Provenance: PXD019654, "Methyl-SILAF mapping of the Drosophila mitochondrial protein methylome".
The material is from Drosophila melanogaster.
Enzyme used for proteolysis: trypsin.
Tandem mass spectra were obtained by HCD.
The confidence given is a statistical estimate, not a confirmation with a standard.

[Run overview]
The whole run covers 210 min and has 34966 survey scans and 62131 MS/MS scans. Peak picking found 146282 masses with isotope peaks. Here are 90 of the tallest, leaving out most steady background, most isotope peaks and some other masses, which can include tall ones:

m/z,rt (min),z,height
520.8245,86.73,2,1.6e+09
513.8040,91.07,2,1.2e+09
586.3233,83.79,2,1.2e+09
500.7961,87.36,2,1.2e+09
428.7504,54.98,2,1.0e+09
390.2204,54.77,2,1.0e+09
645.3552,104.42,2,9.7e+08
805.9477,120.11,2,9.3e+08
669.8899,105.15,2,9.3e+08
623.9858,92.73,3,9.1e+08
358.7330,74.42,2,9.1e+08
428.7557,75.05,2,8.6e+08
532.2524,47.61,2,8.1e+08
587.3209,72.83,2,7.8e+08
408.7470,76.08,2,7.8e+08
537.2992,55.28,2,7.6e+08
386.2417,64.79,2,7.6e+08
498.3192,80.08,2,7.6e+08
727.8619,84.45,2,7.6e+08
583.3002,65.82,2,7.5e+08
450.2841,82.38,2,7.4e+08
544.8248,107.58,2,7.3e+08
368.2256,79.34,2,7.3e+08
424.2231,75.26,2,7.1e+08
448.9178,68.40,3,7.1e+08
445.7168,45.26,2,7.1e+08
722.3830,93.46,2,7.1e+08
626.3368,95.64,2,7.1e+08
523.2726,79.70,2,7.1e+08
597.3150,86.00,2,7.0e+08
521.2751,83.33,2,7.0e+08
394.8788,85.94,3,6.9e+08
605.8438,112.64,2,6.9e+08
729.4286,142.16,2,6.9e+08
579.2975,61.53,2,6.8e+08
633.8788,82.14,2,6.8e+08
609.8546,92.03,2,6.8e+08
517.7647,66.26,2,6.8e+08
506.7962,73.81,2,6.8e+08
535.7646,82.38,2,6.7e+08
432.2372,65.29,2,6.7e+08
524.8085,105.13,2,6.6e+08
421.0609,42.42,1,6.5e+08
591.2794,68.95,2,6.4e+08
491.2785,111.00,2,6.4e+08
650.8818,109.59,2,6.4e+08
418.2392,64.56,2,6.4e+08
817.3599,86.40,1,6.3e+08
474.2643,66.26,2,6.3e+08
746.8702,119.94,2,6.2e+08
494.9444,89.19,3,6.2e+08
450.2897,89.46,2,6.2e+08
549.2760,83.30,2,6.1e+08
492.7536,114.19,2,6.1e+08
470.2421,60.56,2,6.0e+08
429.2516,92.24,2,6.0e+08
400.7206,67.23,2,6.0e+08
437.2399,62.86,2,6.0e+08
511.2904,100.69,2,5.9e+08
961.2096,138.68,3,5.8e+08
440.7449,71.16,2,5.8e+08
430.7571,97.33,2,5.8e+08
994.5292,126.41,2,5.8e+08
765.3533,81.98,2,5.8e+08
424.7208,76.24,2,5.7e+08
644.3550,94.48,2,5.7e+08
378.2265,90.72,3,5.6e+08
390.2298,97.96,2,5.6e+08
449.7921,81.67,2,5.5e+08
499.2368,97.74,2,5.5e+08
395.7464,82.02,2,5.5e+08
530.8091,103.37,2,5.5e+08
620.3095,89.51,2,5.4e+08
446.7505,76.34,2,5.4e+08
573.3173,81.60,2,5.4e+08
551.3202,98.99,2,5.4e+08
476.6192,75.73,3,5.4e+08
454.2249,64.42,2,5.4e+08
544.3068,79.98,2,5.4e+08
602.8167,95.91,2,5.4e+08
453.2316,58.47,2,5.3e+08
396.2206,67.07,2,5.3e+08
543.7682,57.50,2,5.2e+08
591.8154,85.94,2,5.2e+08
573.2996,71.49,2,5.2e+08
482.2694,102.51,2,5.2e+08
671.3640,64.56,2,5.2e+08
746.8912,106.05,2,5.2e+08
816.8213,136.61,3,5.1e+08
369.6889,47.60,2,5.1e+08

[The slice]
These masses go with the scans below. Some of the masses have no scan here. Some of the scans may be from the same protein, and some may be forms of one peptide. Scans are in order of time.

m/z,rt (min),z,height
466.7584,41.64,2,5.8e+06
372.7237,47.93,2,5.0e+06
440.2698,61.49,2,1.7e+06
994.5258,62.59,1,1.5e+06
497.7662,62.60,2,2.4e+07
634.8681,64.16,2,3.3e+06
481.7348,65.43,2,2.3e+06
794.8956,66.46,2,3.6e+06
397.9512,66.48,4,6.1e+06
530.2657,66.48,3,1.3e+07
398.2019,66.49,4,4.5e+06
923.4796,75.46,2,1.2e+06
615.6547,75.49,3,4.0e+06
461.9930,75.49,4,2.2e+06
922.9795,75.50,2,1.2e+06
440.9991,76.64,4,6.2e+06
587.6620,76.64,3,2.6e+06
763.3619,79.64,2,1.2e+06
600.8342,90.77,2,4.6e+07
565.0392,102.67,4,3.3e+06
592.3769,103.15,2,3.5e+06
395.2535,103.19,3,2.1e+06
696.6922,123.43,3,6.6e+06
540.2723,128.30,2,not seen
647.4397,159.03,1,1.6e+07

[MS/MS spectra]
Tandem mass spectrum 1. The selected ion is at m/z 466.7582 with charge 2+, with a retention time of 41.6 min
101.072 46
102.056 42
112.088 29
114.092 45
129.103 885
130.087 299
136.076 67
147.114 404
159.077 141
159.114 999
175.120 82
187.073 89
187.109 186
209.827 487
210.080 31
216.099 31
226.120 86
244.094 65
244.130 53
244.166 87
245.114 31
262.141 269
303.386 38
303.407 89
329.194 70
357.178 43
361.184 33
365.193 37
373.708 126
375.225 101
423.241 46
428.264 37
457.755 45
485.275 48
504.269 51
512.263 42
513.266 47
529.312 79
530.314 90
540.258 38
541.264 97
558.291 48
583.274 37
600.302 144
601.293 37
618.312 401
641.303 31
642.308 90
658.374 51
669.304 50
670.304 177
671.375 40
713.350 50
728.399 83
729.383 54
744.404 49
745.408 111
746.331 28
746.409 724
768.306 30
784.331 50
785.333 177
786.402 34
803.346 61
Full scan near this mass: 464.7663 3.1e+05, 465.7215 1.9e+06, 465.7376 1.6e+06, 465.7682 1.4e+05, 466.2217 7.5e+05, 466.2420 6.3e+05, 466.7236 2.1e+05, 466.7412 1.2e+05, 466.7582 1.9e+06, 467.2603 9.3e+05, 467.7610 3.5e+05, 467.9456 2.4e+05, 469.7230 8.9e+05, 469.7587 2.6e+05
Candidate: SVKNELDK
How sure: 99%
Competing matches: none
From: Dynamin-like GTPase OPA1, mitochondrial (opa1-like-RA, E8NH94)
Assigned peaks:
- y1, 147.114
- y2, 262.141
- y3, 375.225
- y4, 504.269
- y5, 618.312
- y6, 746.409
- y6 2+, 373.708
- y7 2+, 423.241
- b2, 187.109
- b5, 558.291
- b6, 671.375
- b7, 786.402
- y1-H2O, 129.103
- y1-NH3, 130.087
- y2-H2O, 244.130
- y2-NH3, 245.114
- y5-H2O, 600.302
- y6-H2O, 728.399
- y6-NH3, 729.383
- y6-NH3 2+, 365.193
- b5-NH3, 541.264
- a2, 159.114
- p-H2O 2+, 457.755
- internal NE-CO, 216.099
- internal NE, 244.094
- internal NEL, 357.178
- internal KNEL, 485.275
- immonium E, 102.056
Apparently also in the isolation window: DASQTVGPR [z=2] - y1 175.120, b2 187.073, y3 329.194, y4 428.264, y5 529.312, y7 744.404

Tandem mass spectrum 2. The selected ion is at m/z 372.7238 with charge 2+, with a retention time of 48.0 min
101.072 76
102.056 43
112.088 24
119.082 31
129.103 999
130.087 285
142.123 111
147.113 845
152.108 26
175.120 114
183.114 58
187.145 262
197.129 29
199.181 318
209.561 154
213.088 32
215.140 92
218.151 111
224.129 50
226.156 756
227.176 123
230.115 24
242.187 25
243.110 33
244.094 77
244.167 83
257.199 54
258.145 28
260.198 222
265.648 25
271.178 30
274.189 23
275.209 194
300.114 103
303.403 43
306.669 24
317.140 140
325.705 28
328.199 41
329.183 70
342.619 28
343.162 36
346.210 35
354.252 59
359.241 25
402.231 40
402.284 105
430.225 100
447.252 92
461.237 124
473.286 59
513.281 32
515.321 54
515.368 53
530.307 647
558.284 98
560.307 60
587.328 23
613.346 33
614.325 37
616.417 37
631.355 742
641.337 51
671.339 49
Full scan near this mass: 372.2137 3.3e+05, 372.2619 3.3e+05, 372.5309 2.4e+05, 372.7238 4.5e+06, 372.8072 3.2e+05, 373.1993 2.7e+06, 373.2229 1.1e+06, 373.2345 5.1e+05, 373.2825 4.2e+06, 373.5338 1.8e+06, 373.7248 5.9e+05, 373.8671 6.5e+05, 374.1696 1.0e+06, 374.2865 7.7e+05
Candidate: ITGNALR
How sure: 99%
Competing matches: none
From: Dynamin-like GTPase OPA1, mitochondrial (opa1-like-RA, E8NH94)
Assigned peaks:
- y1, 175.120
- y3, 359.241
- y4, 473.286
- y5, 530.307
- y6, 631.355
- b2, 215.140
- y2-NH3, 271.178
- y5-NH3, 513.281
- y6-H2O, 613.346
- y6-NH3, 614.325
- b2-H2O, 197.129
- a2, 187.145
- a3, 244.167
- internal GNA, 243.110
- immonium R-NH3, 112.088
Apparently also in the isolation window: C[Carbamidomethyl]RLQVDQAK [z=3] - y1 147.113, y2 218.151, b2 317.140, y3 346.210, b3 430.225, y4 461.237, b4 558.284, y5 560.307

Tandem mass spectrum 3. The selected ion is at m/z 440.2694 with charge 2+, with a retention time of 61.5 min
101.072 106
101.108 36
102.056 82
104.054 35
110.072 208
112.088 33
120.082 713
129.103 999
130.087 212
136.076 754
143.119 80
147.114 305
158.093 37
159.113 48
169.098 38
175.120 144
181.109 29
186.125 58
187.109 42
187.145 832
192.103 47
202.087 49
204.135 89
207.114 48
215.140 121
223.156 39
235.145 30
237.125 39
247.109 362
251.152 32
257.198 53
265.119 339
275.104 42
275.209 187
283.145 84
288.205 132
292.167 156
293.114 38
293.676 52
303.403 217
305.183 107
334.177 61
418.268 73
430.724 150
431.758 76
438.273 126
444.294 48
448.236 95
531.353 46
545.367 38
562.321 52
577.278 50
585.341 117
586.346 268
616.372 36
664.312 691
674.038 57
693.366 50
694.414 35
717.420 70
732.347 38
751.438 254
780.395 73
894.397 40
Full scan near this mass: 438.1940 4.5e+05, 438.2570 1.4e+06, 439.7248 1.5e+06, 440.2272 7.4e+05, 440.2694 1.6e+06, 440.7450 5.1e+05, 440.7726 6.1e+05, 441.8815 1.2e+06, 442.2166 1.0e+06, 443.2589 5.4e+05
Candidate: KGYLLTGK
How sure: 99%
Competing matches: none
From: Dynamin-like GTPase OPA1, mitochondrial (opa1-like-RA, E8NH94)
Assigned peaks:
- y1, 147.114
- y2, 204.135
- y3, 305.183
- y4, 418.268
- y5, 531.353
- y6, 694.414
- y7, 751.438
- b2, 186.125
- y1-H2O, 129.103
- y1-NH3, 130.087
- y2-NH3, 187.109
- b2-NH3, 169.098
- a1, 101.108
- p-NH3 2+, 431.758
- internal GYL, 334.177
- immonium Y, 136.076

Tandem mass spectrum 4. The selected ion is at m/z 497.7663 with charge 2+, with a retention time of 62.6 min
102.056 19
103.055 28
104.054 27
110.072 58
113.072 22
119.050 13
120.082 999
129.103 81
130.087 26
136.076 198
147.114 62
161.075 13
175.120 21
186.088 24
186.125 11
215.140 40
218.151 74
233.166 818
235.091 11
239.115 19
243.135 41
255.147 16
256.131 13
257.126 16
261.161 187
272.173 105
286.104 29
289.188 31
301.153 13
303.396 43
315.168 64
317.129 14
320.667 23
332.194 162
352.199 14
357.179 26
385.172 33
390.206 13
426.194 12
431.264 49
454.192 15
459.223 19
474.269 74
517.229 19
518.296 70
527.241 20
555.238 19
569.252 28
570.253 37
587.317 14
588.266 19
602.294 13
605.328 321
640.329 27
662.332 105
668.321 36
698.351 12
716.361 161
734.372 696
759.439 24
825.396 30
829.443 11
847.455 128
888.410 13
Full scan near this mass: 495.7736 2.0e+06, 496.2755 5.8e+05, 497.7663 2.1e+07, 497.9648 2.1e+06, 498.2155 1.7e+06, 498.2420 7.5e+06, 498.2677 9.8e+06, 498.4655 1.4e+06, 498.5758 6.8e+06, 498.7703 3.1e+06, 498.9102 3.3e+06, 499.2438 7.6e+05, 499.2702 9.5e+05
Candidate: FLESSVNAK
How sure: 99%
Competing matches: none
From: Dynamin-like GTPase OPA1, mitochondrial (opa1-like-RA, E8NH94)
Assigned peaks:
- y1, 147.114
- y2, 218.151
- y3, 332.194
- y4, 431.264
- y5, 518.296
- y6, 605.328
- y7, 734.372
- y8, 847.455
- b2, 261.161
- b3, 390.206
- y1-H2O, 129.103
- y1-NH3, 130.087
- y3-NH3, 315.168
- y6-H2O, 587.317
- y7-H2O, 716.361
- y8-H2O, 829.443
- b4-H2O, 459.223
- a2, 233.166
- internal NA, 186.088
- internal LE, 243.135
- internal SVN, 301.153
- immonium E, 102.056
- immonium F, 120.082
Apparently also in the isolation window: ITHC[Carbamidomethyl]GVYGMGQAAK [z=3] - b2 215.140, y3 289.188, b3 352.199, y5 474.269, b5 569.252, y7 662.332, b6 668.321, y8 825.396, b8 888.410

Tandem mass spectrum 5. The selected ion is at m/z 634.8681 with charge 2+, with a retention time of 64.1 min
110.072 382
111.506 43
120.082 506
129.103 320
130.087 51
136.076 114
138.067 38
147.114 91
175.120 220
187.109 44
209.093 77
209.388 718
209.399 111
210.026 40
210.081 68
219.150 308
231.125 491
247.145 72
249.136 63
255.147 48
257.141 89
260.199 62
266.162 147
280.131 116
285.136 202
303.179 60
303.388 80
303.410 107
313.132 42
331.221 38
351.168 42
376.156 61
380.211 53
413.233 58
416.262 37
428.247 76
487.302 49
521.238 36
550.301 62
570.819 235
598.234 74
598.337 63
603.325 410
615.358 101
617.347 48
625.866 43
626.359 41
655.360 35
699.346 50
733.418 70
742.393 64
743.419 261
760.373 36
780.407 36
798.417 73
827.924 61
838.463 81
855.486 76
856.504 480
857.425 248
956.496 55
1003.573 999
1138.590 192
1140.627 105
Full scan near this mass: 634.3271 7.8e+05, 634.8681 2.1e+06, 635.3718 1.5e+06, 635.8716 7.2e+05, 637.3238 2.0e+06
Candidate: KHFLQQALQR
How sure: 99%
Competing matches: none
From: Dynamin-like GTPase OPA1, mitochondrial (opa1-like-RA, E8NH94)
Assigned peaks:
- y1, 175.120
- y2, 303.179
- y3, 416.262
- y4, 487.302
- y5, 615.358
- y6, 743.419
- y7, 856.504
- y8, 1003.573
- y9, 1140.627
- y9 2+, 570.819
- b2, 266.162
- b3, 413.233
- y5-NH3, 598.337
- b2-NH3, 249.136
- p-H2O 2+, 625.866
- p-NH3 2+, 626.359
- internal HF-CO, 257.141
- internal HF, 285.136
- immonium H, 110.072
- immonium F, 120.082

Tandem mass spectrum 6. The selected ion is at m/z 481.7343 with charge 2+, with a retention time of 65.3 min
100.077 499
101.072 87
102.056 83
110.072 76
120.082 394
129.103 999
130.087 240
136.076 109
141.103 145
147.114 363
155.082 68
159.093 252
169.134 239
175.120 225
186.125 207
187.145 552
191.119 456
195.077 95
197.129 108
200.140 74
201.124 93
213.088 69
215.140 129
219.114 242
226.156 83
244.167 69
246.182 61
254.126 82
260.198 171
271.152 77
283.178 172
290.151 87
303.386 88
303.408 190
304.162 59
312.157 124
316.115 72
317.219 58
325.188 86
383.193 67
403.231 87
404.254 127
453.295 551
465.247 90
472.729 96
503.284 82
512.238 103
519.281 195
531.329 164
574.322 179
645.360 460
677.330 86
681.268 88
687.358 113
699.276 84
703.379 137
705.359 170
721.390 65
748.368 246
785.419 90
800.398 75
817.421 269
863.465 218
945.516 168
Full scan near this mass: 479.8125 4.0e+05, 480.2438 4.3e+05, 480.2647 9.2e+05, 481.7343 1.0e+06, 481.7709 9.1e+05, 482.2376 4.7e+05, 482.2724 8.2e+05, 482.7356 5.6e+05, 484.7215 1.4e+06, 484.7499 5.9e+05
Candidate: QEWDSAVK
How sure: 99%
Competing matches: none
From: Dynamin-like GTPase OPA1, mitochondrial (opa1-like-RA, E8NH94)
Assigned peaks:
- y1, 147.114
- y2, 246.182
- y3, 317.219
- y4, 404.254
- y5, 519.281
- y6, 705.359
- y1-H2O, 129.103
- y1-NH3, 130.087
- y6-H2O, 687.358
- b6-H2O, 699.276
- a1, 101.072
- p-H2O 2+, 472.729
- immonium E, 102.056
- immonium W, 159.093

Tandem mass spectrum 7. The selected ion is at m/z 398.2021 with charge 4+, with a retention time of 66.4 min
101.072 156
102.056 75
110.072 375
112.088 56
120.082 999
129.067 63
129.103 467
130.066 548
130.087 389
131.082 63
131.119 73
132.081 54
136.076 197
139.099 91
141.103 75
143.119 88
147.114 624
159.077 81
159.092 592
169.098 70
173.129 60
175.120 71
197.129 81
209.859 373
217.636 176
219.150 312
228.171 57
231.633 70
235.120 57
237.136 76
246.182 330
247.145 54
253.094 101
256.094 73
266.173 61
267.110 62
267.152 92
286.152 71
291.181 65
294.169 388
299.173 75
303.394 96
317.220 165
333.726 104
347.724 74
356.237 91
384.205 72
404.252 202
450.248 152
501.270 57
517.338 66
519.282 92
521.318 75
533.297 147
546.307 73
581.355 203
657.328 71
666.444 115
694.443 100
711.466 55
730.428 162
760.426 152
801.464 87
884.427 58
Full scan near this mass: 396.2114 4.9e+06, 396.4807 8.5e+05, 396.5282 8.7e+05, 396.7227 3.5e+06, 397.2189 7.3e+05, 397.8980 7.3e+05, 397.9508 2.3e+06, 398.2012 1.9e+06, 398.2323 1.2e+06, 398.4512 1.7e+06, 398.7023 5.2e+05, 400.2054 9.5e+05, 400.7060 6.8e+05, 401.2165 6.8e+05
Candidate: FVHDKQEWDSAVK with an M+1 precursor
How sure: 99%
Competing matches: none
From: Dynamin-like GTPase OPA1, mitochondrial (opa1-like-RA, E8NH94)
Assigned peaks:
- y1, 147.114
- y2, 246.182
- y3, 317.220
- y4, 404.252
- y5, 519.282
- b2, 247.145
- b3, 384.205
- b7, 884.427
- y1-H2O, 129.103
- y1-NH3, 130.087
- y2-H2O, 228.171
- y5-H2O, 501.270
- a2, 219.150
- internal SA-CO, 131.082
- internal SA, 159.077
- internal VH, 237.136
- internal HD, 253.094
- immonium Q, 101.072
- immonium E, 102.056
- immonium H, 110.072
- immonium F, 120.082
- immonium W, 159.092

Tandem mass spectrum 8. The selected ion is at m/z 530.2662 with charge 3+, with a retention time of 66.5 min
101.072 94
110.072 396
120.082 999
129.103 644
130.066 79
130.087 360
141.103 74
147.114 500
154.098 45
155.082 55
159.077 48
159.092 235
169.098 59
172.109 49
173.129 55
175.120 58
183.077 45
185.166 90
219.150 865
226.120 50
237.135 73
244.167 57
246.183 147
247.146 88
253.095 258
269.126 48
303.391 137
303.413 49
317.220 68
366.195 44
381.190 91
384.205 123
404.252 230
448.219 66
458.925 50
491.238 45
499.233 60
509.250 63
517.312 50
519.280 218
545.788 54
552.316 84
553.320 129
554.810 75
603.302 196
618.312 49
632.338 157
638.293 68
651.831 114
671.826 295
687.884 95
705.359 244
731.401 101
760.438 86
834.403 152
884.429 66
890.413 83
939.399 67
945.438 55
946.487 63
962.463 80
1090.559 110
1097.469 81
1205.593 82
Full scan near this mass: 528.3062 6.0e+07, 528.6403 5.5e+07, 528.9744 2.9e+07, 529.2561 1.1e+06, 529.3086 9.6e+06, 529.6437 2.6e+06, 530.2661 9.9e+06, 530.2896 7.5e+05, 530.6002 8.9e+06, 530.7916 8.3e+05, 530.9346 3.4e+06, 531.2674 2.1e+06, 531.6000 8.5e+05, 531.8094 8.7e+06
Compared with scan 6, the neutral mass is about 626.32 Da heavier. Shared peaks include that scan's y1, y2, y3, y4, y5 and y6.
Candidate: FVHDKQEWDSAVK
How sure: 99%
Competing matches: none
From: Dynamin-like GTPase OPA1, mitochondrial (opa1-like-RA, E8NH94)
Assigned peaks:
- y1, 147.114
- y2, 246.183
- y3, 317.220
- y4, 404.252
- y5, 519.280
- y6, 705.359
- y7, 834.403
- y8, 962.463
- y9, 1090.559
- y9 2+, 545.788
- y10, 1205.593
- y10 2+, 603.302
- y11 2+, 671.826
- y11 3+, 448.219
- b2, 247.146
- b3, 384.205
- b4, 499.233
- b7, 884.429
- y1-H2O, 129.103
- y1-NH3, 130.087
- y8-NH3, 945.438
- b3-H2O, 366.195
- a2, 219.150
- internal SA, 159.077
- internal VH, 237.135
- internal HD, 253.095
- internal HDK, 381.190
- internal HDKQ, 509.250
- immonium Q, 101.072
- immonium H, 110.072
- immonium F, 120.082
- immonium W, 159.092

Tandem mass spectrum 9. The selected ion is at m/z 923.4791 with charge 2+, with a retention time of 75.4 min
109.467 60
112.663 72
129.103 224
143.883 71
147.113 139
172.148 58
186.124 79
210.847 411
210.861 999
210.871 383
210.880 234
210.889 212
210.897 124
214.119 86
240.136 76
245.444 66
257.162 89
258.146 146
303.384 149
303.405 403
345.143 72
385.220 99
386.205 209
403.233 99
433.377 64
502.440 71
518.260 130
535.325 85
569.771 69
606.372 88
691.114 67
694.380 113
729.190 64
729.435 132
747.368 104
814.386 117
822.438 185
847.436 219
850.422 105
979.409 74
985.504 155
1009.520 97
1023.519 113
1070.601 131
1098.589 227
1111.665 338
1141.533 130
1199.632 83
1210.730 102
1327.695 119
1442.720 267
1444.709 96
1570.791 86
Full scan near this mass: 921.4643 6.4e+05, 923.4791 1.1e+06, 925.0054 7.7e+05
Candidate: RITHWQYLTQDQQK with an M+1 precursor
How sure: 99%
Competing matches: none
From: Dynamin-like GTPase OPA1, mitochondrial (opa1-like-RA, E8NH94)
Assigned peaks:
- y1, 147.113
- y3, 403.233
- y4, 518.260
- y6, 747.368
- y8, 1023.519
- b5, 694.380
- b6, 822.438
- b7, 985.504
- b8, 1098.589
- b9, 1199.632
- b10, 1327.695
- b11, 1442.720
- b12, 1570.791
- y1-H2O, 129.103
- y2-H2O, 257.162
- y2-NH3, 258.146
- y3-H2O, 385.220
- y3-NH3, 386.205
- internal TQD, 345.143

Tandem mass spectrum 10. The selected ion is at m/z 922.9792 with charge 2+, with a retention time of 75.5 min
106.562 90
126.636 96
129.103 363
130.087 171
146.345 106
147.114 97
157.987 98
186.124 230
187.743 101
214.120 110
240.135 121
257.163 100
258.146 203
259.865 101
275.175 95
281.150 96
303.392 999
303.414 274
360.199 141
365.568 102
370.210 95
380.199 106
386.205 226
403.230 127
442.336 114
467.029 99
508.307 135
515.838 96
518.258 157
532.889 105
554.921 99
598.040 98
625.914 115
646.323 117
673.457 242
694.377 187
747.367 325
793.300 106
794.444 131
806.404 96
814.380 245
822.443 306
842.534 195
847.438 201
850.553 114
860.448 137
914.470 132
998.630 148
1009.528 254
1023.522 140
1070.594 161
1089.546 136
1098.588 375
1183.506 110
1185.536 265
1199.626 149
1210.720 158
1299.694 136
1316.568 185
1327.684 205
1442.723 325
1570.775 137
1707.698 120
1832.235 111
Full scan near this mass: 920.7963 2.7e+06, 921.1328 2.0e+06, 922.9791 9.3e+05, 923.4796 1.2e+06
Candidate: RITHWQYLTQDQQK
How sure: 99%
Competing matches: none
From: Dynamin-like GTPase OPA1, mitochondrial (opa1-like-RA, E8NH94)
Assigned peaks:
- y1, 147.114
- y2, 275.175
- y3, 403.230
- y4, 518.258
- y5, 646.323
- y6, 747.367
- y7, 860.448
- y8, 1023.522
- b4, 508.307
- b5, 694.377
- b6, 822.443
- b8, 1098.588
- b9, 1199.626
- b10, 1327.684
- b11, 1442.723
- b12, 1570.775
- y1-H2O, 129.103
- y1-NH3, 130.087
- y2-H2O, 257.163
- y2-NH3, 258.146
- y3-NH3, 386.205
- a6, 794.444
- a8, 1070.594
- a10, 1299.694
- p-NH3 2+, 914.470

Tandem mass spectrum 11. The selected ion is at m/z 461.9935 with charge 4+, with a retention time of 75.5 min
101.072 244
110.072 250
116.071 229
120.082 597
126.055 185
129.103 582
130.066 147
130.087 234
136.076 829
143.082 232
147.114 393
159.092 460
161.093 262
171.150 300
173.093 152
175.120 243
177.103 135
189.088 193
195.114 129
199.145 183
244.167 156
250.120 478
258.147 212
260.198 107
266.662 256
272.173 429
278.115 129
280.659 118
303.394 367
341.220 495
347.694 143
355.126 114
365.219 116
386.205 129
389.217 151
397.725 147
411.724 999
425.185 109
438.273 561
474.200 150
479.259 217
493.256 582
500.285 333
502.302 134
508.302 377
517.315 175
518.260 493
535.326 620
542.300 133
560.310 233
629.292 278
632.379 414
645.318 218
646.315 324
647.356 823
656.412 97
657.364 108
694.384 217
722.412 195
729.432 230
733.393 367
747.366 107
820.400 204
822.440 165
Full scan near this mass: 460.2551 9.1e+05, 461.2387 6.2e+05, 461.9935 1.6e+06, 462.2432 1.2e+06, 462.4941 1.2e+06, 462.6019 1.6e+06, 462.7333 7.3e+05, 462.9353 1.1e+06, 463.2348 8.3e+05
Same neutral mass as scan 10, at another charge and at about the same time. The peaks in common include that scan's b4, b5, b6, y1, y4, y5 and y6.
Candidate: RITHWQYLTQDQQK
How sure: 99%
Competing matches: none
From: Dynamin-like GTPase OPA1, mitochondrial (opa1-like-RA, E8NH94)
Assigned peaks:
- y1, 147.114
- y4, 518.260
- y5, 646.315
- y6, 747.366
- b4, 508.302
- b5, 694.384
- b5 2+, 347.694
- b6, 822.440
- b6 2+, 411.724
- b7 2+, 493.256
- y1-H2O, 129.103
- y1-NH3, 130.087
- y2-NH3, 258.147
- y3-NH3, 386.205
- y5-NH3, 629.292
- immonium Q, 101.072
- immonium H, 110.072
- immonium Y, 136.076
- immonium W, 159.092
Apparently also in the isolation window: VVYTPPPPPPPPK [z=3] - b2 199.145, y2 244.167, y3 341.220, y4 438.273, y5 535.326, b5 560.310, y6 632.379, b6 657.364, y7 729.432

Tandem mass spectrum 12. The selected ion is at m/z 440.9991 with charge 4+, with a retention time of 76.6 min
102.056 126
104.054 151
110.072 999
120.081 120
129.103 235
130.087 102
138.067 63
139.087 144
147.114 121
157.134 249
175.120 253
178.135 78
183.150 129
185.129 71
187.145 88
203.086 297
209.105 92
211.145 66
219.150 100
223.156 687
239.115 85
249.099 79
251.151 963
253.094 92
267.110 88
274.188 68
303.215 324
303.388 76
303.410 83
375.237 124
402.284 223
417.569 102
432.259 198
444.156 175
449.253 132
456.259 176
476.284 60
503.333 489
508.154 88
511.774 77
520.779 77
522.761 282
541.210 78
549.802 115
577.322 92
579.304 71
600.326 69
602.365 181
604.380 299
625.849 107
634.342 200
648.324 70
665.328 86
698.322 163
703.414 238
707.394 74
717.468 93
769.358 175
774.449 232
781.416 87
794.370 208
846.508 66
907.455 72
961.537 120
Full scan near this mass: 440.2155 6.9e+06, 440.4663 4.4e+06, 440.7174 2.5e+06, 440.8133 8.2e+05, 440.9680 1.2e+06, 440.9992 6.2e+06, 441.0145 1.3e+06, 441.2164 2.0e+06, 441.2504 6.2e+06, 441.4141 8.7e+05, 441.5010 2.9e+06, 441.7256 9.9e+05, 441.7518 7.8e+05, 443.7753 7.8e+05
Candidate: HLPTLTHDELTTVRK
How sure: 99%
Competing matches: none
From: Dynamin-like GTPase OPA1, mitochondrial (opa1-like-RA, E8NH94)
Assigned peaks:
- y1, 147.114
- y2, 303.215
- y3, 402.284
- y4, 503.333
- y5, 604.380
- y6, 717.468
- y7, 846.508
- y8, 961.537
- y9 2+, 549.802
- y10 2+, 600.326
- y12 2+, 707.394
- b2, 251.151
- b4, 449.253
- b9 2+, 522.761
- b10 2+, 579.304
- y1-H2O, 129.103
- y1-NH3, 130.087
- a2, 223.156
- internal LP-CO, 183.150
- internal LP, 211.145
- internal TH, 239.115
- internal HD, 253.094
- internal PTLTHD, 665.328
- immonium E, 102.056
- immonium H, 110.072
Apparently also in the isolation window: M[Oxidation]MNDPLEHATGIEKR [z=4] - y1 175.120, y3 432.259, b4 508.154, y5 602.365, y6 703.414, y7 774.449

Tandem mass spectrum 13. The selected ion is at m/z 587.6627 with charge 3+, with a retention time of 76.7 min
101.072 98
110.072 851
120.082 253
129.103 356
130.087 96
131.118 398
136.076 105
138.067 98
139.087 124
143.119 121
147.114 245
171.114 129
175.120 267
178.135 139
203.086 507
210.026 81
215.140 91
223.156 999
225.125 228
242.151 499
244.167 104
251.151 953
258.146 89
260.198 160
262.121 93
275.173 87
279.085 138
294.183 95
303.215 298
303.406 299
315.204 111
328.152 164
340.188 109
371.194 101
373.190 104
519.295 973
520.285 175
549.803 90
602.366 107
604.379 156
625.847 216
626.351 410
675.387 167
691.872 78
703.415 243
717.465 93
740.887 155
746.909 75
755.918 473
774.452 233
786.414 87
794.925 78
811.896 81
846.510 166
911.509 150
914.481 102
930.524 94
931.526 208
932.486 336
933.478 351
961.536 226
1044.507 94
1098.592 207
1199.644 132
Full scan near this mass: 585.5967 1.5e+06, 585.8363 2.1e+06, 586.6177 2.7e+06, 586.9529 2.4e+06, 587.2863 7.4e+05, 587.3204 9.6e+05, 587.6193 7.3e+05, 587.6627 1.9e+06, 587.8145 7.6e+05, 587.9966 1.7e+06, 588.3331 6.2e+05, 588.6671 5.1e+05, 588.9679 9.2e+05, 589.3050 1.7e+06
Same neutral mass as scan 12, in a different charge state and at about the same time. Recurring here: that scan's b2, y1, y2, y5, y6, y7, y8 and y9 2+.
Candidate: HLPTLTHDELTTVRK
How sure: 99%
Competing matches: none
From: Dynamin-like GTPase OPA1, mitochondrial (opa1-like-RA, E8NH94)
Assigned peaks:
- y1, 147.114
- y2, 303.215
- y5, 604.379
- y6, 717.465
- y7, 846.510
- y8, 961.536
- y9, 1098.592
- y9 2+, 549.803
- y10, 1199.644
- y13 2+, 755.918
- b2, 251.151
- b9, 1044.507
- y1-H2O, 129.103
- y1-NH3, 130.087
- y5-NH3 2+, 294.183
- y13-H2O 2+, 746.909
- a2, 223.156
- immonium H, 110.072

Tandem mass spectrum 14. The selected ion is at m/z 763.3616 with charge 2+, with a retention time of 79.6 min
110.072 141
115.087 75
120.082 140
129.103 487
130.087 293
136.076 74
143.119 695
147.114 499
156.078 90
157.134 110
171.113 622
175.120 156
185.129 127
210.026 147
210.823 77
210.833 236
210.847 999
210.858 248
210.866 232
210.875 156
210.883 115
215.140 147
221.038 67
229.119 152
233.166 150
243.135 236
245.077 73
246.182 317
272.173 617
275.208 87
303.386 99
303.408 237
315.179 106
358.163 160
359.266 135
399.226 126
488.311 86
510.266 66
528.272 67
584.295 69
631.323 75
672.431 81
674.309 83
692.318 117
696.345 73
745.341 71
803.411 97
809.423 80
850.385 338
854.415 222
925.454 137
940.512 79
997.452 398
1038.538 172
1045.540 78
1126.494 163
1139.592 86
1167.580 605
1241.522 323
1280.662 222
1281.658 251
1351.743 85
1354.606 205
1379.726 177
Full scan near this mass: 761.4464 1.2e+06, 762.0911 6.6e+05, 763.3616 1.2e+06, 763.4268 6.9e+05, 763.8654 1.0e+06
Candidate: AVLDEFSDDEEKK with an M+1 precursor
How sure: 99%
Competing matches: none
From: Dynamin-like GTPase OPA1, mitochondrial (opa1-like-RA, E8NH94)
Assigned peaks:
- y1, 147.114
- y2, 275.208
- y7, 850.385
- y8, 997.452
- y9, 1126.494
- y10, 1241.522
- y11, 1354.606
- b2, 171.113
- b4, 399.226
- b5, 528.272
- y1-H2O, 129.103
- y1-NH3, 130.087
- y6-H2O, 745.341
- a2, 143.119
- internal LDE, 358.163
- immonium F, 120.082

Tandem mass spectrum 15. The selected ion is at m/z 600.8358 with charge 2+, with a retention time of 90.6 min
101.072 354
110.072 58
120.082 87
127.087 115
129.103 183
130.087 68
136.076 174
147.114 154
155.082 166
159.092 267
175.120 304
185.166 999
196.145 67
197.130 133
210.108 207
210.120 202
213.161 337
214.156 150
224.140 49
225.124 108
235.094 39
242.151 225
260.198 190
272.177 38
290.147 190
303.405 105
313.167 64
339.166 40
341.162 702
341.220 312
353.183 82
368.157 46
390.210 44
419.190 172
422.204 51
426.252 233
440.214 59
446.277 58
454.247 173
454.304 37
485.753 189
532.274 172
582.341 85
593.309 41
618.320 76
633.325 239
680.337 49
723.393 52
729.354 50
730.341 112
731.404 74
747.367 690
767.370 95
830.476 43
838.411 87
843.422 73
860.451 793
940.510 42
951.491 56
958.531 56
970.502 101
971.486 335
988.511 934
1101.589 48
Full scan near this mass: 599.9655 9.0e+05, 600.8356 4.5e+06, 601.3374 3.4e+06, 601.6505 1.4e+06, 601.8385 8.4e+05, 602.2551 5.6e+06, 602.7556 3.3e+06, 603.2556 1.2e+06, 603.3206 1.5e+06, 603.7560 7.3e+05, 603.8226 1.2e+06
Candidate: VIQLNTLEDR
How sure: 99%
Competing matches: none
From: Dynamin-like GTPase OPA1, mitochondrial (opa1-like-RA, E8NH94)
Assigned peaks:
- y1, 175.120
- y2, 290.147
- y3, 419.190
- y4, 532.274
- y5, 633.325
- y6, 747.367
- y7, 860.451
- y8, 988.511
- y9, 1101.589
- b2, 213.161
- b3, 341.220
- b4, 454.304
- y6-H2O, 729.354
- y6-NH3, 730.341
- y7-NH3, 843.422
- y8-H2O, 970.502
- y8-NH3, 971.486
- y8-H2O 2+, 485.753
- a2, 185.166
- internal IQ-CO, 214.156
- internal IQ, 242.151
- immonium Q, 101.072
Apparently also in the isolation window: YGQPSNSILASSGNGFAK [z=3] - y1 147.114, y6 593.309, y7 680.337, y8 767.370, y9 838.411, y10 951.491

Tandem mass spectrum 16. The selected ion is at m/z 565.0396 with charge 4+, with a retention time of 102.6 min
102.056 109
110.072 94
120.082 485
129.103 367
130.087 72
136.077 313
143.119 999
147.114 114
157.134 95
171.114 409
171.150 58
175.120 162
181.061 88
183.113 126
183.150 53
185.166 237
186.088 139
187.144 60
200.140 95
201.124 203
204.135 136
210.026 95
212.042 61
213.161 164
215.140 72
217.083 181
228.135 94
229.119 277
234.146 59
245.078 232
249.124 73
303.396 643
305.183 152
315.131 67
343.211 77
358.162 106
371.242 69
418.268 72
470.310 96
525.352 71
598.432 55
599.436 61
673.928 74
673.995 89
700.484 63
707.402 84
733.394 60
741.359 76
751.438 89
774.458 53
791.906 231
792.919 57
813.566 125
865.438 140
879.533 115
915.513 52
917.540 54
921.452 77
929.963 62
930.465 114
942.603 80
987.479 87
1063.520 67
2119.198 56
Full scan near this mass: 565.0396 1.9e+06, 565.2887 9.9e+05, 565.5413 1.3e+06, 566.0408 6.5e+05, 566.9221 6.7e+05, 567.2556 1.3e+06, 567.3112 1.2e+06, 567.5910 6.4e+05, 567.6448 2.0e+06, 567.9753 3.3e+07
Against scan 3, the neutral mass is about 1377.61 Da heavier. Shared peaks include scan 3's y1, y2, y3, y4 and y7.
Candidate: AVLDEFSDDEEKKGYLLTGK
How sure: 99%
Competing matches: none
From: Dynamin-like GTPase OPA1, mitochondrial (opa1-like-RA, E8NH94)
Assigned peaks:
- y1, 147.114
- y2, 204.135
- y3, 305.183
- y4, 418.268
- y7, 751.438
- y8, 879.533
- y14 2+, 791.906
- y15 2+, 865.438
- y16 2+, 929.963
- y17 2+, 987.479
- b2, 171.114
- y1-H2O, 129.103
- y1-NH3, 130.087
- y4-NH3 2+, 201.124
- y16-NH3 2+, 921.452
- a2, 143.119
- internal VL-CO, 185.166
- internal LT-CO, 187.144
- internal VL, 213.161
- internal LT, 215.140
- internal DE-CO, 217.083
- internal LD, 229.119
- internal DE, 245.078
- internal LDE, 358.162
- immonium E, 102.056
- immonium F, 120.082
- immonium Y, 136.077
- y16 2+ M+1, 930.465

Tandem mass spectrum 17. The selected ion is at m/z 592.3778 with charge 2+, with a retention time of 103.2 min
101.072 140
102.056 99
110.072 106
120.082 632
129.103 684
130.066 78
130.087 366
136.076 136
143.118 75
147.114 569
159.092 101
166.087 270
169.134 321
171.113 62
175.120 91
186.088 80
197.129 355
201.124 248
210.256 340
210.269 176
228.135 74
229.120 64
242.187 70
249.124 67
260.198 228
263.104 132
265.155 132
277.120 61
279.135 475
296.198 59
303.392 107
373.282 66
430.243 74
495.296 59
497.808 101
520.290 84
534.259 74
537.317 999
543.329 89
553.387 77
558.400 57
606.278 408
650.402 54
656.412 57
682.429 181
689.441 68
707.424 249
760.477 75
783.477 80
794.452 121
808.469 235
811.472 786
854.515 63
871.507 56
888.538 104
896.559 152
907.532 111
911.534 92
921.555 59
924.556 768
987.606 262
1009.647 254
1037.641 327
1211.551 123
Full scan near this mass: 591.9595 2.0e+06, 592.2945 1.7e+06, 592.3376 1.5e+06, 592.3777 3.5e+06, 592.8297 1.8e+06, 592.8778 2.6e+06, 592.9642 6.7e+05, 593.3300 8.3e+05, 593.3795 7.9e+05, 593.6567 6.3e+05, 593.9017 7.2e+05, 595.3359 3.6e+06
Candidate: RVLLAEELIK
How sure: 99%
Competing matches: none
From: Dynamin-like GTPase OPA1, mitochondrial (opa1-like-RA, E8NH94)
Assigned peaks:
- y1, 147.114
- y2, 260.198
- y3, 373.282
- b5, 553.387
- b6, 682.429
- b7, 811.472
- b8, 924.556
- b9, 1037.641
- y1-H2O, 129.103
- y1-NH3, 130.087
- y2-H2O, 242.187
- b7-NH3, 794.452
- b8-NH3, 907.532
- a7, 783.477
- a8, 896.559
- a9, 1009.647
- immonium E, 102.056

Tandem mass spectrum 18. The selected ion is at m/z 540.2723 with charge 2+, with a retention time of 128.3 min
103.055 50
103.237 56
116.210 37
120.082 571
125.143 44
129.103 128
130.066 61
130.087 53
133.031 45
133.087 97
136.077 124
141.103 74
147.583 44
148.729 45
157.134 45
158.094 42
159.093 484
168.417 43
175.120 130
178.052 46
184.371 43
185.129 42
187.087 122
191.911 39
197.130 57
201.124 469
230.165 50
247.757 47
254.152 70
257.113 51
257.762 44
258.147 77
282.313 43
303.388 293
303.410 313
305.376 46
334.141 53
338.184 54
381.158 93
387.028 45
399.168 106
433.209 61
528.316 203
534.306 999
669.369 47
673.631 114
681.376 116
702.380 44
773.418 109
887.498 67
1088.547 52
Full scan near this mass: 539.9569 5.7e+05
Candidate: [Gln->pyro-Glu]-QTWFPVYR
How sure: 95%
Competing matches: none
From: Dynamin-like GTPase OPA1, mitochondrial (opa1-like-RA, E8NH94)
Assigned peaks:
- y1, 175.120
- y2, 338.184
- y4, 534.306
- y5, 681.376
- b3, 399.168
- y1-NH3, 158.094
- b3-H2O, 381.158
- internal PV, 197.130
- immonium F, 120.082
- immonium Y, 136.077
- immonium W, 159.093

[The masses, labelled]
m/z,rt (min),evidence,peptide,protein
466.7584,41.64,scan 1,SVKNELDK,opa1-like-RA
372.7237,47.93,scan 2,ITGNALR,opa1-like-RA
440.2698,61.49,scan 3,KGYLLTGK,opa1-like-RA
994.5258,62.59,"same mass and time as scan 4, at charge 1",FLESSVNAK,opa1-like-RA
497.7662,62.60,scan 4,FLESSVNAK,opa1-like-RA
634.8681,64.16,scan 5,KHFLQQALQR,opa1-like-RA
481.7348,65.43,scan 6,QEWDSAVK,opa1-like-RA
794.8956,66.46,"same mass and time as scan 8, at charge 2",FVHDKQEWDSAVK,opa1-like-RA
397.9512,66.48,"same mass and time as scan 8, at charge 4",FVHDKQEWDSAVK,opa1-like-RA
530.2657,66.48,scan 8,FVHDKQEWDSAVK,opa1-like-RA
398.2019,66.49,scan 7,FVHDKQEWDSAVK with an M+1 precursor,opa1-like-RA
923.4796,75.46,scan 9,RITHWQYLTQDQQK with an M+1 precursor,opa1-like-RA
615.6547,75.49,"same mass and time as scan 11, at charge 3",RITHWQYLTQDQQK,opa1-like-RA
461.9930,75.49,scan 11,RITHWQYLTQDQQK,opa1-like-RA
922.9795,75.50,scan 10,RITHWQYLTQDQQK,opa1-like-RA
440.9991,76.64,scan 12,HLPTLTHDELTTVRK,opa1-like-RA
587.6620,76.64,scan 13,HLPTLTHDELTTVRK,opa1-like-RA
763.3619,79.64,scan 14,AVLDEFSDDEEKK with an M+1 precursor,opa1-like-RA
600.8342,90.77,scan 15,VIQLNTLEDR,opa1-like-RA
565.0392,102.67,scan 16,AVLDEFSDDEEKKGYLLTGK,opa1-like-RA
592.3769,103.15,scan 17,RVLLAEELIK,opa1-like-RA
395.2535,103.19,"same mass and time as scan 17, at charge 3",RVLLAEELIK,opa1-like-RA
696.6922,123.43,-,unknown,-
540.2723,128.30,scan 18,[Gln->pyro-Glu]-QTWFPVYR,opa1-like-RA
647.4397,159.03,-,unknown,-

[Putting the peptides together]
- Scans 1, 2, 3, 4, 5, 6, 7, 8, 9, 10, 11, 12, 13, 14, 15, 16, 17 and 18: 14 peptides of Dynamin-like GTPase OPA1, mitochondrial (opa1-like-RA, E8NH94). These scans cover residues 733-764, 783-796, 799-806, 814-828, 844-861, 898-904 and 921-950 of its 969 residues.